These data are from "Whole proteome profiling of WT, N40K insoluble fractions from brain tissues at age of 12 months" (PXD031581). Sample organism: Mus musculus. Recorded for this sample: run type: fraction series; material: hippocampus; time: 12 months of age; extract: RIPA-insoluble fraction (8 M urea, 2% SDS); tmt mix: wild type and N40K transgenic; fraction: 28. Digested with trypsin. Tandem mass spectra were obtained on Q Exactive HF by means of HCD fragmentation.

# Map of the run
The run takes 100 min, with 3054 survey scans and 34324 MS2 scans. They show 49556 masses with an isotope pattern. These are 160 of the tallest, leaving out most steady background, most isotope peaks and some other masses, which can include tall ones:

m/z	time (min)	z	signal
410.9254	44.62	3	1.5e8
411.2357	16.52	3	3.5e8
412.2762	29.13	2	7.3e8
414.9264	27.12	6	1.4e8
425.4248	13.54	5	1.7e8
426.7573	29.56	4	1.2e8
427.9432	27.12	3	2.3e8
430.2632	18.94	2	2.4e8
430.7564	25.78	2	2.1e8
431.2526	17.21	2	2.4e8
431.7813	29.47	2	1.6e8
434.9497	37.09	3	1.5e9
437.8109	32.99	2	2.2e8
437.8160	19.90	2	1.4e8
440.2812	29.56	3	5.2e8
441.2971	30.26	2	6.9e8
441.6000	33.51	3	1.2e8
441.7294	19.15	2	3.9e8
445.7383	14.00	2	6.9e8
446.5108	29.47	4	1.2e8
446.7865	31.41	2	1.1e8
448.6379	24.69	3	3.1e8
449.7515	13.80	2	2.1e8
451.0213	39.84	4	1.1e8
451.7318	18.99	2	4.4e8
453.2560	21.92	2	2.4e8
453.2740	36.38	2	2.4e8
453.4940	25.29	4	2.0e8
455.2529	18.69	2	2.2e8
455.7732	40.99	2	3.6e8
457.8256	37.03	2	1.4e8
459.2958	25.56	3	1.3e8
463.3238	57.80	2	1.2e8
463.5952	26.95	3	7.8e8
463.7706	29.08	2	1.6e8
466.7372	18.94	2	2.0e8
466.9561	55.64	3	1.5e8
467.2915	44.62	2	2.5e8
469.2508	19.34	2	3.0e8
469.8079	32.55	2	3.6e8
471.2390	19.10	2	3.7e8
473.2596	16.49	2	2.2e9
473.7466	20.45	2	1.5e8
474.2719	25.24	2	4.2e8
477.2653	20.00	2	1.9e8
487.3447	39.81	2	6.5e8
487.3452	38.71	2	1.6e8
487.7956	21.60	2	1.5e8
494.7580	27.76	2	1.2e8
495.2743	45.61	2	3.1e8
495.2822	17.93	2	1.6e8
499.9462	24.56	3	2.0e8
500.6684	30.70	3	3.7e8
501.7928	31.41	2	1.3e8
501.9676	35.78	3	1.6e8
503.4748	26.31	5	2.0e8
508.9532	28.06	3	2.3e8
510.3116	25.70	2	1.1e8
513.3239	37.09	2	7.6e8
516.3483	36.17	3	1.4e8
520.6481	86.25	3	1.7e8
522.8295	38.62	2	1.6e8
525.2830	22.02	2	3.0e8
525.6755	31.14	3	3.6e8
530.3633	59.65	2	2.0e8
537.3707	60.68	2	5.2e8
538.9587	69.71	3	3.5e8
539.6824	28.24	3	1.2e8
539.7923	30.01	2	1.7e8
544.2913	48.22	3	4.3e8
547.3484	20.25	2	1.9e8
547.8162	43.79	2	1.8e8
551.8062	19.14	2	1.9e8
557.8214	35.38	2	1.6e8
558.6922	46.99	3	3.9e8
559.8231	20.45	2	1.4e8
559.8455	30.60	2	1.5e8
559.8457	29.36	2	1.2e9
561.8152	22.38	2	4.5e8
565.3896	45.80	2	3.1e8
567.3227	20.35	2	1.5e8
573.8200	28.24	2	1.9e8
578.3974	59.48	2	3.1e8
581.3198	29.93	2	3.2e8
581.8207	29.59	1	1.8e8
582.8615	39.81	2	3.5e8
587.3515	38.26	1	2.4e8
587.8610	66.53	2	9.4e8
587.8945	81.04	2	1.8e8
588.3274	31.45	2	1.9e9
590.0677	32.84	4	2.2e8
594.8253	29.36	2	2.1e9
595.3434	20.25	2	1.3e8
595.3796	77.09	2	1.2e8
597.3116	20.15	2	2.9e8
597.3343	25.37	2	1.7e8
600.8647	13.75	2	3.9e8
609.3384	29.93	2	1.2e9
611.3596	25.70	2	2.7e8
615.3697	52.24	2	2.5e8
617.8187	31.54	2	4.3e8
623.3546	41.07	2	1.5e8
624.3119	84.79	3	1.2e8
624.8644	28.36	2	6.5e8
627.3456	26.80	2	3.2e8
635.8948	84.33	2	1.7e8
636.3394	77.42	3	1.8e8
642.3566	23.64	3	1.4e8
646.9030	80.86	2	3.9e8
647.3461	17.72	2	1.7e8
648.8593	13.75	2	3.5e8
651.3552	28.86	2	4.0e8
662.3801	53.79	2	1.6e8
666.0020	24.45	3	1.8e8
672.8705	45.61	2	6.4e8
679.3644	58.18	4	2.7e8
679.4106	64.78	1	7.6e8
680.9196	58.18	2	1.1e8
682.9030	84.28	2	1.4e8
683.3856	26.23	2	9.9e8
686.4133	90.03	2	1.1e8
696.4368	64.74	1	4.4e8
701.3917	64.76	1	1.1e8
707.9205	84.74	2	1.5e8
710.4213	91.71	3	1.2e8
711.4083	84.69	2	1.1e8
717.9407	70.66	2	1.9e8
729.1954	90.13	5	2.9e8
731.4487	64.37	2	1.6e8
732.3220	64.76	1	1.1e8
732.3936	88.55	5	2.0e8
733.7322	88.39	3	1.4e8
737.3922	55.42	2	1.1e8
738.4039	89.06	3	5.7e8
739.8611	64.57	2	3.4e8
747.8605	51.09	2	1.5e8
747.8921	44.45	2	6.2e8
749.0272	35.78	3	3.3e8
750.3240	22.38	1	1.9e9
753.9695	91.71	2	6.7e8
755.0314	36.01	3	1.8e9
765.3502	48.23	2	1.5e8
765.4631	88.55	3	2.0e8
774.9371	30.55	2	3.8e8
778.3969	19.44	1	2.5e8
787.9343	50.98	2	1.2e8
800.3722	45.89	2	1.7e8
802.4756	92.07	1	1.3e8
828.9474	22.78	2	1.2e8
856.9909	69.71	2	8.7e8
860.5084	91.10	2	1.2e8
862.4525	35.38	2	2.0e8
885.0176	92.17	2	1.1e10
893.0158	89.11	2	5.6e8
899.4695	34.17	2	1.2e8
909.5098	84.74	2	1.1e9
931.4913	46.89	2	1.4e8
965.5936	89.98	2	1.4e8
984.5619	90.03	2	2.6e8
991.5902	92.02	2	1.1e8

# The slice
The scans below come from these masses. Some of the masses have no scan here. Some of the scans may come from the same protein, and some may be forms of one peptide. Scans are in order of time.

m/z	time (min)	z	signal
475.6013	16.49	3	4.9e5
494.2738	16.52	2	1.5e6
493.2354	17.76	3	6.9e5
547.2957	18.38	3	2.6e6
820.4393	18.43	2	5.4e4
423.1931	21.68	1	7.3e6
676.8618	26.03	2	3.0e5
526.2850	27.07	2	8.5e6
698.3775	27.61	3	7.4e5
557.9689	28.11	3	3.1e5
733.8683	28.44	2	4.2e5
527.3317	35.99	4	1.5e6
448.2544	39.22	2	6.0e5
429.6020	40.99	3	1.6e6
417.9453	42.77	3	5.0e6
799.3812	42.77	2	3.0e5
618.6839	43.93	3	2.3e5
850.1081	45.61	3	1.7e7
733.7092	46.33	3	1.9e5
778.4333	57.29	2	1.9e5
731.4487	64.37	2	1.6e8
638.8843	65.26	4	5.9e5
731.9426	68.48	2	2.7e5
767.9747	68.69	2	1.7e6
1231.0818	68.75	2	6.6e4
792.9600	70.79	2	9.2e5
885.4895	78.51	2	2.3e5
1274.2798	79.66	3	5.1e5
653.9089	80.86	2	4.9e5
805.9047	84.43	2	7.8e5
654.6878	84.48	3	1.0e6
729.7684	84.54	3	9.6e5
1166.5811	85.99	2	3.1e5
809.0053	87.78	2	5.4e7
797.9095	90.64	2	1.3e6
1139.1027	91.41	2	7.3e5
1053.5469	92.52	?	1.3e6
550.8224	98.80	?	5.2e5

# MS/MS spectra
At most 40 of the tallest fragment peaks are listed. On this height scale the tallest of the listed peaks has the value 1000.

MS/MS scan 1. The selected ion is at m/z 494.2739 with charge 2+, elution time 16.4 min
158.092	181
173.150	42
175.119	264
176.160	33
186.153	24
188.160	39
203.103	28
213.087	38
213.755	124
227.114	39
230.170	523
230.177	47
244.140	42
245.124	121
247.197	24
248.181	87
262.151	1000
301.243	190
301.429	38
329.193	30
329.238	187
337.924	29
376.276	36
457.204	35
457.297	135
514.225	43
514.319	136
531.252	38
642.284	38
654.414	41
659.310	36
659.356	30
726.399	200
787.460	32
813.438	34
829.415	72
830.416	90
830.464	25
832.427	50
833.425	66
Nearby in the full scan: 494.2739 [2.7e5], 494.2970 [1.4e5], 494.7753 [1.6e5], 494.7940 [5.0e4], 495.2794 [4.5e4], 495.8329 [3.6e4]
Peak identities: y1+ +R at 175.119, y2+ +S at 262.151, y5+ +GPD at 531.252, y6+ +Q at 659.310, b1+ +(+229.16)-V at 329.238, b2+ +Q at 457.297, b3+ +G at 514.319, b5+ +PD at 726.399, b6+ +S at 813.438, y1-NH3+ at 158.092, y2-H2O+ at 244.140, y2-NH3+ at 245.124, y4-NH3+ at 457.204, y5-NH3+ at 514.225, y6-NH3+ at 642.284, a1+ at 301.243, int(PD) at 213.087, whole tag at 230.170
Rank 1: (+229.16)-VQGPDSR 0.98
Protein: Protein TANC1 (Tanc1, Q0VGY8)

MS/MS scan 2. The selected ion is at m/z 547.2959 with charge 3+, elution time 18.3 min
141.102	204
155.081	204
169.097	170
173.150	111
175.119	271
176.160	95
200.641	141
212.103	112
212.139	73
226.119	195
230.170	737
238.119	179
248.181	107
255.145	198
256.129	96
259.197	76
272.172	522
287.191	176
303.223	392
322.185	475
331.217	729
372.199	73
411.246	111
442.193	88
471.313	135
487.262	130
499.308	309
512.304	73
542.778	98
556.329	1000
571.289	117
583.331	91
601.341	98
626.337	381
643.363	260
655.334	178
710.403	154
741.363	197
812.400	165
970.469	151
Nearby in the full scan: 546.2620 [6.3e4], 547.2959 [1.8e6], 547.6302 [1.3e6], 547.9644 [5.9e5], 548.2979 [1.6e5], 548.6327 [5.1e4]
Peak identities: y1+ +R at 175.119, y2+ +P at 272.172, y5+ +SQR at 643.363, y5++ at 322.185, y10++ at 542.778, y11++ +G at 571.289, y13++ +PA at 655.334, b1+ +(+229.16)-T at 331.217, b3+ +PA at 499.308, b4+ +G at 556.329, b6+ +PG at 710.403, y2-NH3+ at 255.145, y3-NH3+ at 411.246, y5-NH3+ at 626.337, y6-NH3+ at 741.363, y7-NH3+ at 812.400, y9-NH3+ at 970.469, a1+ at 303.223, a3+ at 471.313, int(PA-CO) at 141.102, int(GP) at 155.081, int(PA) at 169.097, int(GPG) at 212.103, int(PAG) at 226.119, int(PGT-H2O) at 238.119, int(PGT) at 256.129, int(SQR) at 372.199, int(PGTAD) at 442.193, whole tag at 230.170
Rank 1: (+229.16)-TPAGPGTADSQRPR 0.98
Protein: Protein TANC1 (Tanc1, Q0VGY8)

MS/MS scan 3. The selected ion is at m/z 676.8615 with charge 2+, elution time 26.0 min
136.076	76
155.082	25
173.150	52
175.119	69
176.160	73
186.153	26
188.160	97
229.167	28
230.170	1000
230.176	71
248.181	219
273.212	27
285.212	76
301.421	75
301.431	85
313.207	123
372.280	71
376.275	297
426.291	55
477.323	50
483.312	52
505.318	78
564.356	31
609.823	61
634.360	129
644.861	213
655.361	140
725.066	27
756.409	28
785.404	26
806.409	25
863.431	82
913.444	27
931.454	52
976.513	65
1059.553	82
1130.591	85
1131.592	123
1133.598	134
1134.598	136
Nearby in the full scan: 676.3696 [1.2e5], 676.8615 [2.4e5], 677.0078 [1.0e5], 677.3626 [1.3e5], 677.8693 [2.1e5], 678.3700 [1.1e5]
Peak identities: y1+ +K(+229.16) at 376.275, y2+ +E at 505.318, y3+ +E at 634.360, y5+ +GD at 806.409, y6+ +G at 863.431, y7+ +L at 976.513, b2-CH4SO+ at 426.291, b3-CH4SO+ at 483.312, b5-CH4SO+ at 655.361, b7-CH4SO+ at 913.444, p-CH4SO++ at 644.861, whole tag at 230.170
Rank 1: (+229.16)-M(+15.99)LGGDEEK(+229.16) 0.99
Protein: Complexin-1 (Cplx1, P63040)

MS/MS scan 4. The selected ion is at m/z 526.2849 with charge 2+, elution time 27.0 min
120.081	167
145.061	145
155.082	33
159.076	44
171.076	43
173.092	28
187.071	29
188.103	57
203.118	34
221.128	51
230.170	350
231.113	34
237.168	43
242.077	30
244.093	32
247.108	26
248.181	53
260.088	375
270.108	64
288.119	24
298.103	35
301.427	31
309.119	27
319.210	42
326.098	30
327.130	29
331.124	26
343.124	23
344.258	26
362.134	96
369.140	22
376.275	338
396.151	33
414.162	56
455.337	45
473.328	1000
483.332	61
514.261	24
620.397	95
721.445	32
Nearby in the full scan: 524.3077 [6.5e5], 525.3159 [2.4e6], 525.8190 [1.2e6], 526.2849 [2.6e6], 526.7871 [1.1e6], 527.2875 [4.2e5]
Peak identities: y1+ +K(+229.16) at 376.275, y2+ +P at 473.328, y3+ +F at 620.397, y4+ +T at 721.445, b2+ +SG at 145.061, b3+ +D at 260.088, b4+ +A at 331.124, b3-H2O+ at 242.077, b5-H2O+ at 414.162, int(AT-H2O) at 155.082, int(DA-CO) at 159.076, int(AT) at 173.092, int(DA) at 187.071, int(GDA) at 244.093, int(DAT-H2O) at 270.108, int(DAT) at 288.119, immonium F at 120.081, whole tag at 230.170
Rank 1: SGDATFPK(+229.16) 0.99
Protein: Neurotrimin (Ntm, Q99PJ0)

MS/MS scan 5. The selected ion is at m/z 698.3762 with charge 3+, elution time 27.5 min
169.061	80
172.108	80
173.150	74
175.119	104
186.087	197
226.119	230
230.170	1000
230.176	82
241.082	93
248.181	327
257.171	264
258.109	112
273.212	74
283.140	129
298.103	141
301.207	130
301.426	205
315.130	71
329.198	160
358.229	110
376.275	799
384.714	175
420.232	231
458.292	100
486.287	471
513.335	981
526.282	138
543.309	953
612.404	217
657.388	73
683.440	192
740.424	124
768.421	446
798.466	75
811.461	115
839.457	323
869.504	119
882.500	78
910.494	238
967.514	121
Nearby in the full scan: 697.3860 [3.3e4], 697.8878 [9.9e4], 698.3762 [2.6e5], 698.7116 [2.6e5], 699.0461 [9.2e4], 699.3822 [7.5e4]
Peak identities: y1+ +K(+229.16) at 376.275, y2+ +H at 513.335, y2++ at 257.171, y3+ +V at 612.404, y4+ +A at 683.440, y5+ +D at 798.466, y6+ +A at 869.504, b1+ +(+229.16)-A at 301.207, b2+ +G at 358.229, b3+ +Q at 486.287, b4+ +G at 543.309, b6+ +PQ at 768.421, b7+ +A at 839.457, b8+ +A at 910.494, b9+ +G at 967.514, b4-NH3+ at 526.282, a1+ at 273.212, a3+ at 458.292, a6+ at 740.424, a7+ at 811.461, a8+ at 882.500, int(GQ) at 186.087, int(PQ) at 226.119, int(QE) at 258.109, int(QGP) at 283.140, int(GQE) at 315.130, whole tag at 230.170
Rank 1: (+229.16)-AGQGPQAAGQEADAVHK(+229.16) 0.99
Protein: Nephrocystin-4 (Nphp4, P59240)

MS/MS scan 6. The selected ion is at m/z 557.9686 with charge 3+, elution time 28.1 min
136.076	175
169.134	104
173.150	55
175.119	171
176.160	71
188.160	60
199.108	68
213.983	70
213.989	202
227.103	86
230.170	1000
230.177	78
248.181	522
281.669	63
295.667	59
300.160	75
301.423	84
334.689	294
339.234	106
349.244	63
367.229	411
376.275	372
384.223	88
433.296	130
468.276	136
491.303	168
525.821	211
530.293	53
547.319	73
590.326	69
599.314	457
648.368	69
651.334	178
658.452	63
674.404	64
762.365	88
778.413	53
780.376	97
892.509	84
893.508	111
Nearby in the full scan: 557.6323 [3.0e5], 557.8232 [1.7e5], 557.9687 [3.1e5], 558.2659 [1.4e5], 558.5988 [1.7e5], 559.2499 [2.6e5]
Peak identities: y1+ +R at 175.119, y5+ at 547.319, y6+ +T at 648.368, b1+ +(+229.16)-H at 367.229, b2+ +T at 468.276, y5-NH3+ at 530.293, a1+ at 339.234, whole tag at 230.170
Rank 1: (+229.16)-HTLSPEETSSVVR via the M+1 peak 0.75; alternatively something unlisted 0.25
Protein: Nucleoporin NUP188 (Nup188, Q6ZQH8), if the peptide is right

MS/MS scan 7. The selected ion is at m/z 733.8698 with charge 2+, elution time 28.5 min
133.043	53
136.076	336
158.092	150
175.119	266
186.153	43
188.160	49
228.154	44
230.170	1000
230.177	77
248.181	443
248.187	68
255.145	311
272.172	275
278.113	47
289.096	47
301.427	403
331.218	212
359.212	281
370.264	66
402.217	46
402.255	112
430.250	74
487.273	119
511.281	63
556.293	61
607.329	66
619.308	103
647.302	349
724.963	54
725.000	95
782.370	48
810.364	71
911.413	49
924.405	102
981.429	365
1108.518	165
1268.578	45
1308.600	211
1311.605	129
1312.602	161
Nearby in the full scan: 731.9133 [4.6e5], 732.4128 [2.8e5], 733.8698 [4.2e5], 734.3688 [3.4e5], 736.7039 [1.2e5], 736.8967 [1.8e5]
Peak identities: y1+ +R at 175.119, y2+ +P at 272.172, y10+ at 1108.518, b1+ +(+229.16)-E at 359.212, b2+ +A at 430.250, b3+ +G at 487.273, b4+ +C(+57.02) at 647.302, b5+ +Y at 810.364, b6+ +N at 924.405, b7+ +G at 981.429, y1-NH3+ at 158.092, y2-NH3+ at 255.145, a1+ at 331.218, a2+ at 402.255, a4+ at 619.308, a5+ at 782.370, int(YN) at 278.113, int(AGC(+57.02)) at 289.096, immonium C(cam) at 133.043, immonium Y at 136.076, whole tag at 230.170
Rank 1: (+229.16)-EAGC(+57.02)YNGITPR 0.99
Protein: Granule associated Rac and RHOG effector 1 (Garre1, Q8C5X1)

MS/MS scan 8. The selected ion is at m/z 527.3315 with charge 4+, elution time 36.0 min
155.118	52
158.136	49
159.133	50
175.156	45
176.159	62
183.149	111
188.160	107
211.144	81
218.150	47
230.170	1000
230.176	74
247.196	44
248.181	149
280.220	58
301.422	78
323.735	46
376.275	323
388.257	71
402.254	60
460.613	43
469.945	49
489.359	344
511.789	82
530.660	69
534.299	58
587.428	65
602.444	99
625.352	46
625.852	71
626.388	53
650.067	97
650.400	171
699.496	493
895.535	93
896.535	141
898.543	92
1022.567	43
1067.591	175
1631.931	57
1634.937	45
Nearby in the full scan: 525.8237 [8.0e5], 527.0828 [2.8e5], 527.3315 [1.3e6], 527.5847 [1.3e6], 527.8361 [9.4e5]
Peak identities: y1+ +K(+229.16) at 376.275, y2+ +L at 489.359, y3+ +I at 602.444, y4+ +P at 699.496, b1+ +(+229.16)-K(+229.16) at 587.428, b3++ +SE at 402.254, b6+++ +SC(+57.02)K(+229.16) at 469.945, whole tag at 230.170
Rank 1: (+229.16)-K(+229.16)SESC(+57.02)K(+229.16)PILK(+229.16) 0.90
Protein: Syntaxin-binding protein 5-like (Stxbp5l, Q5DQR4)

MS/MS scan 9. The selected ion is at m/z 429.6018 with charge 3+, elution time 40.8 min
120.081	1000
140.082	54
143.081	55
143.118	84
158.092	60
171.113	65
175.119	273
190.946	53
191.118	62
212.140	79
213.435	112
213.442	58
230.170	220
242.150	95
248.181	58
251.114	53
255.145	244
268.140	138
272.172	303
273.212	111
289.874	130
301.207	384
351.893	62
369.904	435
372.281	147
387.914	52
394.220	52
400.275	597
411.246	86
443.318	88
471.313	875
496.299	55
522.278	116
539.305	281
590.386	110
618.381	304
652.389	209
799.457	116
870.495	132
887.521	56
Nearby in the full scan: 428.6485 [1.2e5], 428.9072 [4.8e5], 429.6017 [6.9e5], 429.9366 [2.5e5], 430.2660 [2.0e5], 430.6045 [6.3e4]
Peak identities: y1+ +R at 175.119, y2+ +P at 272.172, y7+ at 887.521, b1+ +(+229.16)-A at 301.207, b2+ +V at 400.275, b3+ +A at 471.313, b4+ +F at 618.381, y1-NH3+ at 158.092, y2-NH3+ at 255.145, y3-NH3+ at 411.246, y4-NH3+ at 539.305, y5-NH3+ at 652.389, y6-NH3+ at 799.457, y7-NH3+ at 870.495, a1+ at 273.212, a2+ at 372.281, a3+ at 443.318, a4+ at 590.386, int(VA-CO) at 143.118, int(VA) at 171.113, int(LQ) at 242.150, immonium F at 120.081, whole tag at 230.170
Rank 1: (+229.16)-AVAFLQRPR 0.99
Protein: Trifunctional purine biosynthetic protein adenosine-3 (Gart, Q64737)

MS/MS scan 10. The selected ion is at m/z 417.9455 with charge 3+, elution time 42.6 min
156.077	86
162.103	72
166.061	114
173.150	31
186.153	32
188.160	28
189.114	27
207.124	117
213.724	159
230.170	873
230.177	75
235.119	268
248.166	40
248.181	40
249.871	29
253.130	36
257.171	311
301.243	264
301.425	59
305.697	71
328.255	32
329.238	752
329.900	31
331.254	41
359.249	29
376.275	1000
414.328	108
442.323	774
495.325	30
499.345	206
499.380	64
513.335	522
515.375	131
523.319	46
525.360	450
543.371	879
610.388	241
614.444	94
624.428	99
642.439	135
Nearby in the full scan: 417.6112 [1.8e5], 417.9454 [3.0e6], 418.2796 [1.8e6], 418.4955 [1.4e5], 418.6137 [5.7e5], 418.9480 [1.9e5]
Peak identities: y1+ +K(+229.16) at 376.275, y2+ +H at 513.335, y2++ at 257.171, y3+ +P at 610.388, y3++ at 305.697, b1+ +(+229.16)-V at 329.238, b2+ +I at 442.323, b3+ +T at 543.371, b4+ +V at 642.439, y1-NH3+ at 359.249, y2-H2O+ at 495.325, b3-H2O+ at 525.360, b4-H2O+ at 624.428, a1+ at 301.243, a2+ at 414.328, a3+ at 515.375, a4+ at 614.444, int(PH-CO) at 207.124, int(PH) at 235.119, whole tag at 230.170
Rank 1: (+229.16)-VITVPHK(+229.16) 0.99
Protein: Metaxin-1 (Mtx1, A0A6I8MWZ8)

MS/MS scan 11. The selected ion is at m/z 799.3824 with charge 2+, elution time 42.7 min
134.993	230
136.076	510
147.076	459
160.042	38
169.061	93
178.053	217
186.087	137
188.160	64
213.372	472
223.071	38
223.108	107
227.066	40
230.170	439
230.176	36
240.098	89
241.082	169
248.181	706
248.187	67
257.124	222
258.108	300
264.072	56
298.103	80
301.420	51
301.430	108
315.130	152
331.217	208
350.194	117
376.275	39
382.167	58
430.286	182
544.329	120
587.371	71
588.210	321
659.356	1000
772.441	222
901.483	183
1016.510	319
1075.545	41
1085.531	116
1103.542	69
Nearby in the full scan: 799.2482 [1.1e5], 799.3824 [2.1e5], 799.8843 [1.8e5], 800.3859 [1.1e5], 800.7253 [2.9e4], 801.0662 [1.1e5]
Peak identities: y1+ +Q at 147.076, b1+ +(+229.16)-T at 331.217, b2+ +V at 430.286, b3+ +N at 544.329, b4+ +D at 659.356, b5+ +L at 772.441, b6+ +E at 901.483, b7+ +D at 1016.510, b8+ +S at 1103.542, y2-H2O+ at 257.124, y2-NH3+ at 258.108, y3-NH3+ at 315.130, b8-H2O+ at 1085.531, a8+ at 1075.545, int(GQ) at 186.087, immonium Y at 136.076, whole tag at 230.170
Rank 1: (+229.16)-TVNDLEDSYGQQ 0.99
Protein: Sodium/potassium-transporting ATPase subunit alpha-3 (Atp1a3, Q6PIC6)

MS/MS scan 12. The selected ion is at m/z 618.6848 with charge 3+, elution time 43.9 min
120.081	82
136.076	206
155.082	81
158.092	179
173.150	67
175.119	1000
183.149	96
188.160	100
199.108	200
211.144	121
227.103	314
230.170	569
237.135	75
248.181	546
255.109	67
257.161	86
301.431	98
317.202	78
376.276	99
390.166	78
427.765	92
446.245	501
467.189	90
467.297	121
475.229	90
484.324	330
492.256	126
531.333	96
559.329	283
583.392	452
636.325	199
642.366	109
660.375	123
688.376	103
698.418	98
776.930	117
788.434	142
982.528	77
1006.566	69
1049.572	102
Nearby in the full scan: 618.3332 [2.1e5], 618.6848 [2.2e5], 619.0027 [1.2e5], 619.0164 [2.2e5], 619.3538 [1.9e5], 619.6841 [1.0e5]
Peak identities: y1+ +R at 175.119, y4+ +PLV at 484.324, y5+ +V at 583.392, y6+ +D at 698.418, y7++ +R at 427.765, b1+ +(+229.16)-S at 317.202, b2+ +E at 446.245, b3+ +I at 559.329, b4+ +T at 660.375, b5+ +Q at 788.434, b9++ at 636.325, y1-NH3+ at 158.092, y2-NH3+ at 257.161, y4-NH3+ at 467.297, y9-NH3+ at 1049.572, b4-H2O+ at 642.366, a3+ at 531.333, int(PL-CO) at 183.149, int(PL) at 211.144, whole tag at 230.170
Rank 1: (+229.16)-SEITQPDRDVPLVR 0.99
Protein: Tau-tubulin kinase 2 (Ttbk2, Q3UVR3)

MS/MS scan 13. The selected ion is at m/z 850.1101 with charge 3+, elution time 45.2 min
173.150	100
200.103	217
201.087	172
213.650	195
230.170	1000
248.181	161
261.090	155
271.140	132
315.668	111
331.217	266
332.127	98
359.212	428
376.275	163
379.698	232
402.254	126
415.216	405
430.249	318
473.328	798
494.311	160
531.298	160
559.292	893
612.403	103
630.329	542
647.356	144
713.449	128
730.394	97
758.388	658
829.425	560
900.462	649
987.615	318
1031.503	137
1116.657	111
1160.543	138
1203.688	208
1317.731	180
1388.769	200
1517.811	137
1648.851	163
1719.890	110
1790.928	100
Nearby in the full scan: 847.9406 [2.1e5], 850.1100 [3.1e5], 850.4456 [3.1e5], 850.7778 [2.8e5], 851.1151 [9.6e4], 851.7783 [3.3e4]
Peak identities: y1+ +K(+229.16) at 376.275, y2+ +P at 473.328, y7+ at 987.615, y7++ at 494.311, y8+ +E at 1116.657, y9+ +S at 1203.688, y10+ +N at 1317.731, y11+ +A at 1388.769, y12+ +E at 1517.811, y13+ +M at 1648.851, y14+ +A at 1719.890, y15+ +A at 1790.928, b1+ +(+229.16)-E at 359.212, b2+ +A at 430.249, b3+ +E at 559.292, b4+ +A at 630.329, b5+ +Q at 758.388, b6+ +A at 829.425, b7+ +A at 900.462, b8+ +M at 1031.503, b9+ +E at 1160.543, y3-NH3+ at 612.403, y4-NH3+ at 713.449, a1+ at 331.217, a2+ at 402.254, a3+ at 531.298, a5+ at 730.394, int(AQ) at 200.103, int(AE) at 201.087, int(ME) at 261.090, int(AQA) at 271.140, int(AME) at 332.127, whole tag at 230.170
Rank 1: (+229.16)-EAEAQAAMEANSEGSLTRPK(+229.16) 0.99
Protein: Complexin-1 (Cplx1, P63040)

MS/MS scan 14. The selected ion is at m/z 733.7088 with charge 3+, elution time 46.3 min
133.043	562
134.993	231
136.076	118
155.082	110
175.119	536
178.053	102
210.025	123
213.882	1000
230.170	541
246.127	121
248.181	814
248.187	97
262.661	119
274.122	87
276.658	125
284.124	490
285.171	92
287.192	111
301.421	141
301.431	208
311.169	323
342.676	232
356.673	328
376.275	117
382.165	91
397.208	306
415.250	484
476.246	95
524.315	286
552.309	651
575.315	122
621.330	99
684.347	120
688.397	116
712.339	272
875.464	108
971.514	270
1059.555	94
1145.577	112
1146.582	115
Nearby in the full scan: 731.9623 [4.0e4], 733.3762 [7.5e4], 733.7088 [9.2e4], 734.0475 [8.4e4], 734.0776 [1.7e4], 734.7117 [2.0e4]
Peak identities: y1+ +R at 175.119, y4+ +TAE at 476.246, y5+ +V at 575.315, y6+ +L at 688.397, y9+ +PGE at 971.514, y11+ +SS at 1145.577, b1+ +(+229.16)-G at 287.192, b2+ +Q at 415.250, b3+ +H at 552.309, b3++ at 276.658, b4+ +C(+57.02) at 712.339, b4++ at 356.673, a3+ at 524.315, a4+ at 684.347, int(PGE) at 284.124, int(PGEL) at 397.208, immonium C(cam) at 133.043, whole tag at 230.170, y11+ M+1 at 1146.582
Rank 1: (+229.16)-GQHC(+57.02)IEVSSPGELVTAER via the M+1 peak 0.99
Protein: Tau-tubulin kinase 2 (Ttbk2, Q3UVR3)

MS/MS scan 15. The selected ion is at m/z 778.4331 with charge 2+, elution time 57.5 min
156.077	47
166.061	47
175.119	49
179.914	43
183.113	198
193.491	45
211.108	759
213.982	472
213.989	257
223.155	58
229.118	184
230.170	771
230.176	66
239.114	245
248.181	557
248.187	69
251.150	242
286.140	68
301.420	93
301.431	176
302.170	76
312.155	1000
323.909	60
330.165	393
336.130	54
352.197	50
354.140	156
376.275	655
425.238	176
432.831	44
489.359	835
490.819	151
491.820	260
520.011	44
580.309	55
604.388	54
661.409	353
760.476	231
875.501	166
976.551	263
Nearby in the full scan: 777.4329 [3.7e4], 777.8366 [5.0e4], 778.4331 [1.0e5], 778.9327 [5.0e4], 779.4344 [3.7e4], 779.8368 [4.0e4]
Peak identities: y1+ +K(+229.16) at 376.275, y2+ +I at 489.359, y3+ +D at 604.388, y4+ +G at 661.409, y5+ +V at 760.476, y6+ +D at 875.501, y7+ +T at 976.551, b2+ +(+42.01)-SV at 229.118, b3+ +T at 330.165, b5+ +LH at 580.309, b2-H2O+ at 211.108, b3-H2O+ at 312.155, b4-H2O+ at 425.238, a3+ at 302.170, int(LH-CO) at 223.155, int(HT) at 239.114, int(LH) at 251.150, int(GDI) at 286.140, int(HTD-H2O) at 336.130, int(TLH) at 352.197, int(HTD) at 354.140, whole tag at 230.170
Rank 1: (+42.01)-SVTLHTDVGDIK(+229.16) 0.99
Protein: Peptidyl-prolyl cis-trans isomerase-like 3 (Ppil3, Q9D6L8)

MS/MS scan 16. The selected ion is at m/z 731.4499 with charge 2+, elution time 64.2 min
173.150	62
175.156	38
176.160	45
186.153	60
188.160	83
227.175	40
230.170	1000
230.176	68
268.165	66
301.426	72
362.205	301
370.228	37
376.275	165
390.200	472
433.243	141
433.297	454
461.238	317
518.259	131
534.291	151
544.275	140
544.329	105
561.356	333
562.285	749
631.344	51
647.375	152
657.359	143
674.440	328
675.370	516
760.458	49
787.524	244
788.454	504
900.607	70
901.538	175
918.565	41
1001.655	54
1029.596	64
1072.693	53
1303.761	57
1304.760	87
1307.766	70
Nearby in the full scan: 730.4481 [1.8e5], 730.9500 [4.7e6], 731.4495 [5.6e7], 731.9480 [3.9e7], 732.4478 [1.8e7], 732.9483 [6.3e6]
Peak identities: y1+ +K(+229.16) at 376.275, y2+ +G at 433.297, y3+ +Q at 561.356, y4+ +L at 674.440, y5+ +L at 787.524, y6+ +I at 900.607, y7+ +T at 1001.655, y8+ +A at 1072.693, b1+ +(+229.16)-C(+57.02) at 390.200, b2+ +A at 461.238, b3+ +T at 562.285, b4+ +I at 675.370, b5+ +L at 788.454, b6+ +L at 901.538, b7+ +Q at 1029.596, y3-NH3+ at 544.329, b3-H2O+ at 544.275, b4-H2O+ at 657.359, a1+ at 362.205, a2+ at 433.243, a3+ at 534.291, a4+ at 647.375, a5+ at 760.458, int(IL) at 227.175, whole tag at 230.170
Rank 1: (+229.16)-C(+57.02)ATILLQGK(+229.16) 0.99
Protein: Sodium/potassium-transporting ATPase subunit alpha-3 (Atp1a3, Q6PIC6)

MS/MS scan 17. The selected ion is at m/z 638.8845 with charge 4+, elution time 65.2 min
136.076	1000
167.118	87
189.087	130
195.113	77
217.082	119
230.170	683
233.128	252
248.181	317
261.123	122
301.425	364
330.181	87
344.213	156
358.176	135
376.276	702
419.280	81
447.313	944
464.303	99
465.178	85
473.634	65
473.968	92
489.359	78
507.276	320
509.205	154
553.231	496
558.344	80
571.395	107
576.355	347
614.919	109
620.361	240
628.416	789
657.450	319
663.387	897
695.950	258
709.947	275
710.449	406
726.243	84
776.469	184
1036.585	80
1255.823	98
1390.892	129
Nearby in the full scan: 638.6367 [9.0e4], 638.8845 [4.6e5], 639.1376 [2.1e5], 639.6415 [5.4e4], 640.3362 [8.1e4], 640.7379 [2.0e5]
Peak identities: y1+ +K(+229.16) at 376.276, y2+ +A at 447.313, y3+ +E at 576.355, y4+ +S at 663.387, y5+ +I at 776.469, y7+ +PY at 1036.585, b6++ at 571.395, b7+ +N at 1255.823, b7++ at 628.416, b7+++ at 419.280, b8++ +Y at 709.947, b8+++ at 473.634, y3-H2O+ at 558.344, int(PP-CO) at 167.118, int(SE-CO) at 189.087, int(PP) at 195.113, int(SE) at 217.082, int(YP-CO) at 233.128, int(YP) at 261.123, int(YPP) at 358.176, int(VK(+229.16)VT) at 657.450, immonium Y at 136.076, whole tag at 230.170, b8+++ M+1 at 473.968, b8++ M+1 at 710.449
Rank 1: (+229.16)-RVK(+229.16)VTVNYPPYISEAK(+229.16) via the M+1 peak 0.99
Protein: Neurotrimin (Ntm, Q99PJ0)

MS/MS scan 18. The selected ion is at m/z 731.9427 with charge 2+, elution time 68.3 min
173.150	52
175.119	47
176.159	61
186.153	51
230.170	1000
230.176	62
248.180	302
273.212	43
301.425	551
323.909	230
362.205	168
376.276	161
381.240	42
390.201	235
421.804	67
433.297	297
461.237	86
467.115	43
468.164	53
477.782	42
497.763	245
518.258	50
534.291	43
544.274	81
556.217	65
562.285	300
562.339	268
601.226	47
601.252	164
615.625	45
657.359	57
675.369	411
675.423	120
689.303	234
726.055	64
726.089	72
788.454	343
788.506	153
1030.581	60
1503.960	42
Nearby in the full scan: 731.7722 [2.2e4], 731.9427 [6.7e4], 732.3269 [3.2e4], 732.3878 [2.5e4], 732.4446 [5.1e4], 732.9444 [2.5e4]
Against scan 16, this peptide measures about 0.99 Da heavier. The peaks in common include that scan's b1+, b2+, b3+, b4+, b5+, y1+ and y2+. Shifted by that mass: that scan's b7+ to 1030.581, y3+ to 562.339, y4+ to 675.423, y5+ to 788.506.
Peak identities: y1+ +K(+229.16) at 376.276, y2+ +G at 433.297, y3+ +Q(+0.98) at 562.339, y4+ +L at 675.423, y5+ +L at 788.506, b1+ +(+229.16)-C(+57.02) at 390.201, b2+ +A at 461.237, b3+ +T at 562.285, b4+ +I at 675.369, b5+ +L at 788.454, b7+ +LQ(+0.98) at 1030.581, b3-H2O+ at 544.274, b4-H2O+ at 657.359, a1+ at 362.205, a3+ at 534.291, whole tag at 230.170
Rank 1: (+229.16)-C(+57.02)ATILLQ(+0.98)GK(+229.16) 0.99
Protein: Sodium/potassium-transporting ATPase subunit alpha-3 (Atp1a3, Q6PIC6)

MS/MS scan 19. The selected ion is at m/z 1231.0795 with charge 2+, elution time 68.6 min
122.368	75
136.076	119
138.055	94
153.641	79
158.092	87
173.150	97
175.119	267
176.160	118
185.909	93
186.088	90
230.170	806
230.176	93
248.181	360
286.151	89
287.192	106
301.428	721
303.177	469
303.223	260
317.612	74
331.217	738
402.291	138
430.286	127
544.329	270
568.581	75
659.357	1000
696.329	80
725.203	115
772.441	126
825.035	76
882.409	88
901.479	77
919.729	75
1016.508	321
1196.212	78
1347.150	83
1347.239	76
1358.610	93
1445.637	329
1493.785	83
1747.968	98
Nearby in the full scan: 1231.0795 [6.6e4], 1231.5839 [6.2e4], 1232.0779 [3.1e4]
Against scan 11, this peptide measures about 863.39 Da heavier. The peaks in common include scan 11's b1+, b2+, b3+, b4+, b5+, b6+ and b7+.
Peak identities: y1+ +R at 175.119, y2+ +Q at 303.177, y5+ +TYE at 696.329, y6+ +W at 882.409, y10+ at 1358.610, y11+ +S at 1445.637, b1+ +(+229.16)-T at 331.217, b2+ +V at 430.286, b3+ +N at 544.329, b4+ +D at 659.357, b5+ +L at 772.441, b6+ +E at 901.479, b7+ +D at 1016.508, y1-NH3+ at 158.092, y2-NH3+ at 286.151, a1+ at 303.223, a2+ at 402.291, int(GQ) at 186.088, immonium Y at 136.076, whole tag at 230.170
Rank 1: (+229.16)-TVNDLEDSYGQQWTYEQR 0.99
Protein: Sodium/potassium-transporting ATPase subunit alpha-3 (Atp1a3, Q6PIC6)

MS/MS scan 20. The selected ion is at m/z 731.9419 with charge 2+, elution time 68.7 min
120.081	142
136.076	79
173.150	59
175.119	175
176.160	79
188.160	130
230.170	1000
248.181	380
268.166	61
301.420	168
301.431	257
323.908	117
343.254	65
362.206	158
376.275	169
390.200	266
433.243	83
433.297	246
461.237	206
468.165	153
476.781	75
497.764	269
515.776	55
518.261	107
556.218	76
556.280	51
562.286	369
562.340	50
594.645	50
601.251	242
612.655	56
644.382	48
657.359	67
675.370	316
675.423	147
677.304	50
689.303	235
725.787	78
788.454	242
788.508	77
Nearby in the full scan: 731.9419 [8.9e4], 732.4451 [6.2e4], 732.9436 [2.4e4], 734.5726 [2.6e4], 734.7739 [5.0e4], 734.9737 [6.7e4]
The same precursor as scan 18 and at about the same time. Shared peaks include that scan's b3+, b4+, b5+, y1+, y2+, y3+, y4+ and y5+.
Peak identities: y1+ +K(+229.16) at 376.275, y2+ +G at 433.297, y3+ +Q(+0.98) at 562.340, y4+ +L at 675.423, y5+ +L at 788.508, b1+ +(+229.16)-C(+57.02) at 390.200, b2+ +A at 461.237, b3+ +T at 562.286, b4+ +I at 675.370, b5+ +L at 788.454, b4-H2O+ at 657.359, a1+ at 362.206, a2+ at 433.243, whole tag at 230.170
Rank 1: (+229.16)-C(+57.02)ATILLQ(+0.98)GK(+229.16) 0.99
Protein: Sodium/potassium-transporting ATPase subunit alpha-3 (Atp1a3, Q6PIC6)

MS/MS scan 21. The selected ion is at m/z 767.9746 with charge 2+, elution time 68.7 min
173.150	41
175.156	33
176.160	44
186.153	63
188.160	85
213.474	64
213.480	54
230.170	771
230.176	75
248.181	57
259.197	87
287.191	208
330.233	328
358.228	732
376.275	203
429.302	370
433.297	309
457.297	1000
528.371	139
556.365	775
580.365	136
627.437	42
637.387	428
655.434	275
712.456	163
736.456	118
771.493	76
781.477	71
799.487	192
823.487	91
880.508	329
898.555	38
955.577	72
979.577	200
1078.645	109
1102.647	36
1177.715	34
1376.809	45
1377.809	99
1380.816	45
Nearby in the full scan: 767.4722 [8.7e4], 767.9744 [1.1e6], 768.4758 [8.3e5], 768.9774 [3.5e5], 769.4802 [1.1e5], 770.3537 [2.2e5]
Peak identities: y1+ +K(+229.16) at 376.275, y2+ +G at 433.297, y3+ +F at 580.365, y4+ +G at 637.387, y5+ +V at 736.456, y6+ +S at 823.487, y7+ +G at 880.508, y8+ +V at 979.577, y9+ +V at 1078.645, y10+ +V at 1177.715, b1+ +(+229.16)-G at 287.191, b2+ +A at 358.228, b3+ +V at 457.297, b4+ +V at 556.365, b5+ +V at 655.434, b6+ +G at 712.456, b7+ +S at 799.487, b8+ +V at 898.555, b9+ +G at 955.577, b10+ +F at 1102.647, b7-H2O+ at 781.477, a1+ at 259.197, a2+ at 330.233, a3+ at 429.302, a4+ at 528.371, a5+ at 627.437, a7+ at 771.493, whole tag at 230.170
Rank 1: (+229.16)-GAVVVGSVGFGK(+229.16) 0.99
Protein: Protein TANC1 (Tanc1, Q0VGY8)

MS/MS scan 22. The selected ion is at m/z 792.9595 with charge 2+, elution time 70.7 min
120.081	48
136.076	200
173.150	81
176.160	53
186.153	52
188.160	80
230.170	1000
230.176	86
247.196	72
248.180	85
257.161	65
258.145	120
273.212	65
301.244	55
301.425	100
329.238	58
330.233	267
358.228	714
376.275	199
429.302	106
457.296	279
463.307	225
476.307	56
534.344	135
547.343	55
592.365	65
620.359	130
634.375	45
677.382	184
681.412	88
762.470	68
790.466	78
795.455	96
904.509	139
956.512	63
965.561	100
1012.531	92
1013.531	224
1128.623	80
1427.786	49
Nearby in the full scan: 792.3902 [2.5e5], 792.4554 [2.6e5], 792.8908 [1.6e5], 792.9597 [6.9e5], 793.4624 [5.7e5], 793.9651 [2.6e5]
Peak identities: y1+ +K(+229.16) at 376.275, y2+ +S at 463.307, y3+ +A at 534.344, y4+ +F at 681.412, y5+ +N at 795.455, y7+ +GL at 965.561, y8+ +Y at 1128.623, b1+ +(+229.16)-Q at 358.228, b2+ +V at 457.296, b3+ +Y at 620.359, b4+ +G at 677.382, b5+ +L at 790.466, b6+ +N at 904.509, a1+ at 330.233, a2+ at 429.302, a3+ at 592.365, a5+ at 762.470, immonium F at 120.081, immonium Y at 136.076, whole tag at 230.170
Rank 1: (+229.16)-QVYGLNFASK(+229.16) 0.99
Protein: Ena/VASP-like protein (Evl, P70429)

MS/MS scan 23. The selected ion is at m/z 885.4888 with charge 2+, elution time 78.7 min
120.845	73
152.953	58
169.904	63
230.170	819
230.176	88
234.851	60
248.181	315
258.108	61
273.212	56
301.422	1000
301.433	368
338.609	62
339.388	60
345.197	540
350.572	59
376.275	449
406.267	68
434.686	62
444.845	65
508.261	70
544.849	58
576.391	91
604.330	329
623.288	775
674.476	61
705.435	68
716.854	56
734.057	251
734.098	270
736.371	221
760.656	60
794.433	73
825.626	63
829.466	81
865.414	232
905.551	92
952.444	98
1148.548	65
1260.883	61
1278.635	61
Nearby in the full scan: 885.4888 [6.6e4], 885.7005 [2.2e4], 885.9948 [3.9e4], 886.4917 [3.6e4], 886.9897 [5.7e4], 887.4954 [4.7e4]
Peak identities: y1+ +K(+229.16) at 376.275, y3+ +TV at 576.391, y4+ +E at 705.435, y6+ +SL at 905.551, b1+ +(+229.16)-D at 345.197, b2+ +Y at 508.261, b3+ +D at 623.288, b4+ +I at 736.371, b5+ +E at 865.414, b6+ +S at 952.444, whole tag at 230.170
Rank 1: (+229.16)-DYDIESLETVK(+229.16) 0.90
Protein: Cilia- and flagella-associated protein 95 (Cfap95, Q9CQC3)

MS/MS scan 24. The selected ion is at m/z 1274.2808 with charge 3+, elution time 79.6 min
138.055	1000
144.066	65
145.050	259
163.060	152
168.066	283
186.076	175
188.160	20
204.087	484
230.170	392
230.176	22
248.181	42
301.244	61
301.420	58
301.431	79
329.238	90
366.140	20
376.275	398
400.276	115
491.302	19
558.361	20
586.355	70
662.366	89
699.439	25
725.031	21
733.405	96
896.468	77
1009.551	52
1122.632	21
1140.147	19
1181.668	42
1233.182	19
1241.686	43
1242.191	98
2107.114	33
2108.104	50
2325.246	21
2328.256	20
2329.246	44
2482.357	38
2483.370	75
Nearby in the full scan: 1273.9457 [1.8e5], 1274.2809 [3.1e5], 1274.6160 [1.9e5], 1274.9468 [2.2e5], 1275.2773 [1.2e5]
Peak identities: y1+ +K(+229.16) at 376.275, y2+ +D at 491.302, y4+ +GN at 662.366, y5+ +A at 733.405, y6+ +Y at 896.468, y7+ +L at 1009.551, y8+ +I at 1122.632, b1+ +(+229.16)-V at 329.238, b2+ +A at 400.276, b3+ +W at 586.355, b4+ +L at 699.439, a1+ at 301.244, a3+ at 558.361, HexNAc fragment oxonium at 138.055, HexNAc fragment oxonium at 144.066, HexNAc-2H2O oxonium at 168.066, HexNAc-H2O oxonium at 186.076, HexNAc oxonium at 204.087, HexHexNAc oxonium at 366.140, Y0++ at 1140.147, Y1++ at 1241.686, Y1+ at 2482.357, whole tag at 230.170, Y1++ M+1 at 1242.191, Y1+ M+1 at 2483.370
Rank 1: (+229.16)-VAWLN(+1540.53)RSTILYAGNDK(+229.16) via the M+1 peak 0.90
Protein: Neurotrimin (Ntm, Q99PJ0)

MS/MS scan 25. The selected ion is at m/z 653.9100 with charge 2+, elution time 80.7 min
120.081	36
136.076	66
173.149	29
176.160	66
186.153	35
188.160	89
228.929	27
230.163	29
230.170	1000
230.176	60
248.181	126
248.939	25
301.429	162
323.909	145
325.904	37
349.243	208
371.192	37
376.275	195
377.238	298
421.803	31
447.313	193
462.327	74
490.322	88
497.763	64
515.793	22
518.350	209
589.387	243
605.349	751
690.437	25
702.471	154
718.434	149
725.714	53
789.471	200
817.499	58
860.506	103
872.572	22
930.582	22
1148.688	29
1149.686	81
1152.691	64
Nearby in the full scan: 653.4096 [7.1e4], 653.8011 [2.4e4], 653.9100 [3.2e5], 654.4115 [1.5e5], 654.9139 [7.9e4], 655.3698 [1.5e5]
Peak identities: y1+ +K(+229.16) at 376.275, y2+ +A at 447.313, y3+ +A at 518.350, y4+ +A at 589.387, y5+ +I at 702.471, y6+ +D at 817.499, y7+ +I at 930.582, b1+ +(+229.16)-F at 377.238, b2+ +I at 490.322, b3+ +D at 605.349, b4+ +I at 718.434, b5+ +A at 789.471, b6+ +A at 860.506, a1+ at 349.243, a2+ at 462.327, a4+ at 690.437, int(DIAA) at 371.192, immonium F at 120.081, whole tag at 230.170
Rank 1: (+229.16)-FIDIAAAK(+229.16) 0.99
Protein: DnaJ homolog subfamily C member 3 (Dnajc3, Q91YW3)

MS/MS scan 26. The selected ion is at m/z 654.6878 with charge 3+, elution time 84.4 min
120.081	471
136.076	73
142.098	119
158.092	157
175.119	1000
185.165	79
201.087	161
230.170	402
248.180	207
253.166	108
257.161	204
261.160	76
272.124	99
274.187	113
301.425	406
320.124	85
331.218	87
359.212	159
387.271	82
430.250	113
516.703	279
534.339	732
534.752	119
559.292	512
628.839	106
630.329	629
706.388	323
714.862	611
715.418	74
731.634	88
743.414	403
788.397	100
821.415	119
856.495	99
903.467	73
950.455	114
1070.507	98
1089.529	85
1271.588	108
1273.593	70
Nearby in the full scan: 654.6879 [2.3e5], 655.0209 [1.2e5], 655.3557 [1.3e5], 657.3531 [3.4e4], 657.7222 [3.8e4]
Peak identities: y1+ +R at 175.119, y2+ +V at 274.187, y3+ +L at 387.271, y4+ +F at 534.339, y6+ +GD at 706.388, y7+ +D at 821.415, y8+ +E at 950.455, b1+ +(+229.16)-E at 359.212, b2+ +A at 430.250, b3+ +E at 559.292, b4+ +A at 630.329, b5+ +L at 743.414, b6+ +L at 856.495, b9++ +RED at 628.839, b11++ +GD at 714.862, b12++ +F at 788.397, y1-NH3+ at 158.092, y2-NH3+ at 257.161, y9-NH3+ at 1089.529, a1+ at 331.218, a5+ at 715.418, int(AE) at 201.087, int(FL) at 261.160, int(AEA) at 272.124, int(GDF) at 320.124, immonium F at 120.081, whole tag at 230.170
Rank 1: (+229.16)-EAEALLREDGDFLVR 0.99
Protein: SHC-transforming protein 3 (Shc3, Q61120)

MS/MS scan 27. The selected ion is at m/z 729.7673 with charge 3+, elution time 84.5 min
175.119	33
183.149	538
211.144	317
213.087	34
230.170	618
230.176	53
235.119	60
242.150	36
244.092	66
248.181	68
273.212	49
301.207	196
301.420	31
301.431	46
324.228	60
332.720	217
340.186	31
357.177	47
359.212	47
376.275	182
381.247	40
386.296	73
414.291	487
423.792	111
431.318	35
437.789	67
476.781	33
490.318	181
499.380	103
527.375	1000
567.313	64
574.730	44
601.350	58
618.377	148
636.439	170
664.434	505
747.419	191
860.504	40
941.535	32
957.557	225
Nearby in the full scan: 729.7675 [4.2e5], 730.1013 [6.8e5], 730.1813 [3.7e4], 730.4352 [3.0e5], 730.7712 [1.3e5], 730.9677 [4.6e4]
Peak identities: y1+ +K(+229.16) at 376.275, y2+ +N at 490.318, y3+ +Q at 618.377, y4+ +E at 747.419, y5+ +I at 860.504, y6+ +P at 957.557, b1+ +(+229.16)-A at 301.207, b2+ +L at 414.291, b3+ +L at 527.375, b4+ +H at 664.434, b4++ at 332.720, b5++ +P at 381.247, b6++ +L at 437.789, y3-NH3+ at 601.350, a1+ at 273.212, a2+ at 386.296, a3+ at 499.380, a4+ at 636.439, int(PL-CO) at 183.149, int(PL) at 211.144, int(DP) at 213.087, int(HP) at 235.119, int(LQ) at 242.150, int(QD) at 244.092, int(PLL) at 324.228, int(PIE) at 340.186, int(LQD) at 357.177, int(PLLQD) at 567.313, whole tag at 230.170
Rank 1: (+229.16)-ALLHPLLQDPIEQNK(+229.16) 0.99
Protein: Nephrocystin-4 (Nphp4, P59240)

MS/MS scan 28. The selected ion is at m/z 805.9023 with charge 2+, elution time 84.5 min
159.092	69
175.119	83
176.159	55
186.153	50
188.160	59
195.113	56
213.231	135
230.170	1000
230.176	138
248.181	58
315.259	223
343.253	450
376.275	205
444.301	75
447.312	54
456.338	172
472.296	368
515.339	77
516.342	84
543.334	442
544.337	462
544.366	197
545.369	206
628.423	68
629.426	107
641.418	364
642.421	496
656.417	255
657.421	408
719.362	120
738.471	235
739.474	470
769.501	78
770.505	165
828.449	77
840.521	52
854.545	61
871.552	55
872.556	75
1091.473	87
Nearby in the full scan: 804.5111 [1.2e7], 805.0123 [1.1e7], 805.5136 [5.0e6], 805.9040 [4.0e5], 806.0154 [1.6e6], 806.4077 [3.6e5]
Peak identities: y1+ +R at 175.119, b1+ +(+229.16)-L at 343.253, b2+ +L at 456.338, b5+ +PC(+57.02)D at 828.449, y5-CH4SO+ at 719.362, y8-CH4SO+ at 1091.473, a1+ at 315.259, immonium W at 159.092, whole tag at 230.170
Rank 1: (+229.16)-LLPC(+57.02)DQM(+15.99)FWR 0.90
Protein: Tectonin beta-propeller repeat-containing protein 1 (Tecpr1, Q80VP0)
Likely co-fragmented peptide: (+229.16)-LEAIITPPPAK(+229.16), charge 2, m/z 804.51; its peaks: y1+ at 376.275, y2+ at 447.312, b2+ at 472.296, b3+ at 543.334, y3+ at 544.366, y4+ at 641.418, b4+ at 656.417, y5+ at 738.471, b5+ at 769.501

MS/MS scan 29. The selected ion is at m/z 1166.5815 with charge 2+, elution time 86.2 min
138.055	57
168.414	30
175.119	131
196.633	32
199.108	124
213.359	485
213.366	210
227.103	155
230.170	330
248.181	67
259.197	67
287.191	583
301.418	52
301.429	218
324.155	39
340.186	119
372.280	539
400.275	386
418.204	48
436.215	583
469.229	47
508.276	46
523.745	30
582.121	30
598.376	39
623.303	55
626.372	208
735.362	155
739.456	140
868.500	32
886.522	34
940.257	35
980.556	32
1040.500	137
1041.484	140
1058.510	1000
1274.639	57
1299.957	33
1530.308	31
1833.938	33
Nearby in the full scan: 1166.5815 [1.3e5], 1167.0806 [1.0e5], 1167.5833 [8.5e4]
Peak identities: y1+ +R at 175.119, y4+ +SSS at 436.215, y7+ +LAD at 735.362, y10+ +PPE at 1058.510, b1+ +(+229.16)-G at 287.191, b2+ +I at 400.275, b4+ +PE at 626.372, b5+ +L at 739.456, b6+ +E at 868.500, b9+ +QYD at 1274.639, y4-H2O+ at 418.204, y10-H2O+ at 1040.500, y10-NH3+ at 1041.484, a1+ at 259.197, a2+ at 372.280, a4+ at 598.376, int(PE-CO) at 199.108, int(PE) at 227.103, int(PPE) at 324.155, int(IPE) at 340.186, int(PELE) at 469.229, int(PPELA) at 508.276, int(PPELAD) at 623.303, whole tag at 230.170
Rank 1: (+229.16)-GIPELEQYDPPELADSSSR 0.99
Protein: N-terminal kinase-like protein (Scyl1, Q9EQC5)

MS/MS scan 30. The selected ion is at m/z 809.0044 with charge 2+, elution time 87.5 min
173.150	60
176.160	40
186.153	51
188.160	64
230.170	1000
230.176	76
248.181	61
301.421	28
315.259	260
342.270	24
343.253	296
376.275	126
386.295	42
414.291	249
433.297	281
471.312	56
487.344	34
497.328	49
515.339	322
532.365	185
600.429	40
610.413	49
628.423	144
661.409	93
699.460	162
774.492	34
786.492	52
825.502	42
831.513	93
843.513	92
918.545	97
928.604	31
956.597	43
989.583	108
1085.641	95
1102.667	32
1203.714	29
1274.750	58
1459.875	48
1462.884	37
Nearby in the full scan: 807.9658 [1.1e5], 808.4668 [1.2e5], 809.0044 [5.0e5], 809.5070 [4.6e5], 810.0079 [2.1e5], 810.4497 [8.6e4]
Peak identities: y1+ +K(+229.16) at 376.275, y2+ +G at 433.297, y3+ +V at 532.365, y4+ +E at 661.409, y5+ +L at 774.492, y6+ +G at 831.513, y7+ +S at 918.545, y8+ +A at 989.583, y9+ +L at 1102.667, y10+ +T at 1203.714, y11+ +A at 1274.750, b1+ +(+229.16)-I at 343.253, b2+ +A at 414.291, b3+ +T at 515.339, b4+ +L at 628.423, b5+ +A at 699.460, b6+ +S at 786.492, b7+ +G at 843.513, b8+ +L at 956.597, b9+ +E at 1085.641, b3-H2O+ at 497.328, b4-H2O+ at 610.413, b7-H2O+ at 825.502, a1+ at 315.259, a2+ at 386.295, a3+ at 487.344, a4+ at 600.429, a8+ at 928.604, whole tag at 230.170
Rank 1: (+229.16)-IATLASGLEVGK(+229.16) 0.99
Protein: Sodium/potassium-transporting ATPase subunit alpha-3 (Atp1a3, Q6PIC6)

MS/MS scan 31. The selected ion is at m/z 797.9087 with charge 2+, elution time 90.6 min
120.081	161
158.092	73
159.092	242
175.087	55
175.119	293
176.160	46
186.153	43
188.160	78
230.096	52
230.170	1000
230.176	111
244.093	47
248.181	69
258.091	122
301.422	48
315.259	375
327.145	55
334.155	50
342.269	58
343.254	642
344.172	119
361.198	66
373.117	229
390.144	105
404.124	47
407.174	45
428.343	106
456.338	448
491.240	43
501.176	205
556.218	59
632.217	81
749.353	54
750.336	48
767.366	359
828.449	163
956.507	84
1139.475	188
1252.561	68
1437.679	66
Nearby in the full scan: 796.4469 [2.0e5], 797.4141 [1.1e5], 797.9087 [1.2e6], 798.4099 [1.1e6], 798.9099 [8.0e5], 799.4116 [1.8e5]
Compared with scan 28, this peptide measures about 15.99 Da lighter. The peaks in common include scan 28's b1+, b2+, b5+ and y1+.
Peak identities: y1+ +R at 175.119, y2+ +W at 361.198, y5+ +QMF at 767.366, y8+ +PC(+57.02)D at 1139.475, y9+ +L at 1252.561, b1+ +(+229.16)-L at 343.254, b2+ +L at 456.338, b5+ +PC(+57.02)D at 828.449, b6+ +Q at 956.507, y1-NH3+ at 158.092, y2-NH3+ at 344.172, y3-NH3+ at 491.240, y5-NH3+ at 750.336, a1+ at 315.259, a2+ at 428.343, int(PC(+57.02)-CO) at 230.096, int(DQ) at 244.093, int(PC(+57.02)) at 258.091, int(FW) at 334.155, int(PC(+57.02)D) at 373.117, int(C(+57.02)DQ) at 404.124, int(QMF) at 407.174, int(PC(+57.02)DQ) at 501.176, int(PC(+57.02)DQM) at 632.217, immonium F at 120.081, immonium W at 159.092, whole tag at 230.170
Rank 1: (+229.16)-LLPC(+57.02)DQMFWR 0.99
Protein: Tectonin beta-propeller repeat-containing protein 1 (Tecpr1, Q80VP0)

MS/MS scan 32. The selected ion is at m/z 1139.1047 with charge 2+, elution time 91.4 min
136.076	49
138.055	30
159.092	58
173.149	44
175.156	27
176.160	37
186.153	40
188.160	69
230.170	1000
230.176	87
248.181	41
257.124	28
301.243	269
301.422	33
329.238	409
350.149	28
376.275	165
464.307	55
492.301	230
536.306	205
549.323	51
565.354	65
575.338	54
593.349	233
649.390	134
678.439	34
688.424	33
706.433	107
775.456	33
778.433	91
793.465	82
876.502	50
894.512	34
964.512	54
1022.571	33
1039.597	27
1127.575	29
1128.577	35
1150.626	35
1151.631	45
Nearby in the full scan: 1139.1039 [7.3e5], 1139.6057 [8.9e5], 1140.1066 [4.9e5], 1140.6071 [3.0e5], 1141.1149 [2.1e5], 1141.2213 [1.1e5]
Peak identities: y1+ +K(+229.16) at 376.275, y2+ +C(+57.02) at 536.306, y3+ +L at 649.390, y4+ +E at 778.433, y5+ +W at 964.512, y6+ +Y at 1127.575, b1+ +(+229.16)-V at 329.238, b2+ +Y at 492.301, b3+ +T at 593.349, b4+ +L at 706.433, b5+ +S at 793.465, b6+ +T at 894.512, b8+ +AG at 1022.571, b9+ +Q at 1150.626, b3-H2O+ at 575.338, b4-H2O+ at 688.424, b5-H2O+ at 775.456, b6-H2O+ at 876.502, a1+ at 301.243, a2+ at 464.307, a3+ at 565.354, a4+ at 678.439, int(AGQ) at 257.124, int(YW) at 350.149, immonium Y at 136.076, immonium W at 159.092, whole tag at 230.170, y6+ M+1 at 1128.577, b9+ M+1 at 1151.631
Rank 1: (+229.16)-VYTLSTAGQYWELC(+57.02)K(+229.16) 0.99
Protein: Tectonin beta-propeller repeat-containing protein 1 (Tecpr1, Q80VP0)

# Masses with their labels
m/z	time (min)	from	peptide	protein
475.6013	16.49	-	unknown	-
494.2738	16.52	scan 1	(+229.16)-VQGPDSR	Tanc1
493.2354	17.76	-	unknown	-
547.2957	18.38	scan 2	(+229.16)-TPAGPGTADSQRPR	Tanc1
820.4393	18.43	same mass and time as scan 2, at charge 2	(+229.16)-TPAGPGTADSQRPR	Tanc1
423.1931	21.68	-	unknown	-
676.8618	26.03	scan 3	(+229.16)-M(+15.99)LGGDEEK(+229.16)	Cplx1
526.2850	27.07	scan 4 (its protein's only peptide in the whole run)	SGDATFPK(+229.16)	Ntm (rests on one peptide)
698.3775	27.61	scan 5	(+229.16)-AGQGPQAAGQEADAVHK(+229.16)	Nphp4
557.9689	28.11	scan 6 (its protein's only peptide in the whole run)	(+229.16)-HTLSPEETSSVVR via the M+1 peak (uncertain)	Nup188, if the peptide is right (rests on one peptide)
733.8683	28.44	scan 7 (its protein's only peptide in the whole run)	(+229.16)-EAGC(+57.02)YNGITPR	Garre1 (rests on one peptide)
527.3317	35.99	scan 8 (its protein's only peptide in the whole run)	(+229.16)-K(+229.16)SESC(+57.02)K(+229.16)PILK(+229.16)	Stxbp5l (rests on one peptide)
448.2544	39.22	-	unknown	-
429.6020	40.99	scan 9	(+229.16)-AVAFLQRPR	Gart
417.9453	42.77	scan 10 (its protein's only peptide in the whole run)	(+229.16)-VITVPHK(+229.16)	Mtx1 (rests on one peptide)
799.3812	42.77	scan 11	(+229.16)-TVNDLEDSYGQQ	Atp1a3
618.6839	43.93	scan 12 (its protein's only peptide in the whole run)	(+229.16)-SEITQPDRDVPLVR	Ttbk2 (rests on one peptide)
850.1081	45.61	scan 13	(+229.16)-EAEAQAAMEANSEGSLTRPK(+229.16)	Cplx1
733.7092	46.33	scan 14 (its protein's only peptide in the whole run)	(+229.16)-GQHC(+57.02)IEVSSPGELVTAER via the M+1 peak	Ttbk2 (rests on one peptide)
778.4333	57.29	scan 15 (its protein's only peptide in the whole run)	(+42.01)-SVTLHTDVGDIK(+229.16)	Ppil3 (rests on one peptide)
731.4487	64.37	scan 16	(+229.16)-C(+57.02)ATILLQGK(+229.16)	Atp1a3
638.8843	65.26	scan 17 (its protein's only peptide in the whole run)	(+229.16)-RVK(+229.16)VTVNYPPYISEAK(+229.16) via the M+1 peak	Ntm (rests on one peptide)
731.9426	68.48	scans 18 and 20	(+229.16)-C(+57.02)ATILLQ(+0.98)GK(+229.16)	Atp1a3
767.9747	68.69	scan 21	(+229.16)-GAVVVGSVGFGK(+229.16)	Tanc1
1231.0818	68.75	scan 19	(+229.16)-TVNDLEDSYGQQWTYEQR	Atp1a3
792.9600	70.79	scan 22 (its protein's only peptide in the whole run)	(+229.16)-QVYGLNFASK(+229.16)	Evl (rests on one peptide)
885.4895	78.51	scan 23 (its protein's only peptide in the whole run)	(+229.16)-DYDIESLETVK(+229.16)	Cfap95 (rests on one peptide)
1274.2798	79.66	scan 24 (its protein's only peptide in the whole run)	(+229.16)-VAWLN(+1540.53)RSTILYAGNDK(+229.16) via the M+1 peak	Ntm (rests on one peptide)
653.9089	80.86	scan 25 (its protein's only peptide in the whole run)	(+229.16)-FIDIAAAK(+229.16)	Dnajc3 (rests on one peptide)
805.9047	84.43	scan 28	(+229.16)-LLPC(+57.02)DQM(+15.99)FWR	Tecpr1
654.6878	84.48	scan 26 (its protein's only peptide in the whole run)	(+229.16)-EAEALLREDGDFLVR	Shc3 (rests on one peptide)
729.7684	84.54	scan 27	(+229.16)-ALLHPLLQDPIEQNK(+229.16)	Nphp4
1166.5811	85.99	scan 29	(+229.16)-GIPELEQYDPPELADSSSR	Scyl1
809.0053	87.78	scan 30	(+229.16)-IATLASGLEVGK(+229.16)	Atp1a3
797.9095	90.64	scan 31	(+229.16)-LLPC(+57.02)DQMFWR	Tecpr1
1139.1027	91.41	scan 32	(+229.16)-VYTLSTAGQYWELC(+57.02)K(+229.16)	Tecpr1
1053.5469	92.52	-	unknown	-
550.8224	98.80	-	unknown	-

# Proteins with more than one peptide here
- Scans 1, 2 and 21: 3 peptides of Protein TANC1 (Tanc1, Q0VGY8). These scans cover residues 406-417, 475-488 and 1691-1697 of its 1856 residues.
- Scans 3 and 13: 2 peptides of Complexin-1 (Cplx1, P63040). These scans cover residues 19-26 and 79-98 of its 134 residues.
- Scans 4, 17 and 24: 3 peptides of Neurotrimin (Ntm, Q99PJ0). These scans cover residues 33-40, 66-81 and 214-229 of its 344 residues.
- Scans 5 and 27: 2 peptides of Nephrocystin-4 (Nphp4, P59240). These scans cover residues 164-178 and 896-912 of its 1425 residues.
- Scans 11, 16, 18, 19, 20 and 30: 4 peptides of Sodium/potassium-transporting ATPase subunit alpha-3 (Atp1a3, Q6PIC6). These scans cover residues 260-271, 508-516 and 884-901 of its 1013 residues.
- Scans 12 and 14: 2 peptides of Tau-tubulin kinase 2 (Ttbk2, Q3UVR3). These scans cover residues 428-441 and 796-813 of its 1243 residues.
- Scans 28, 31 and 32: 2 peptides of Tectonin beta-propeller repeat-containing protein 1 (Tecpr1, Q80VP0). These scans cover residues 15-29 and 760-769 of its 1166 residues.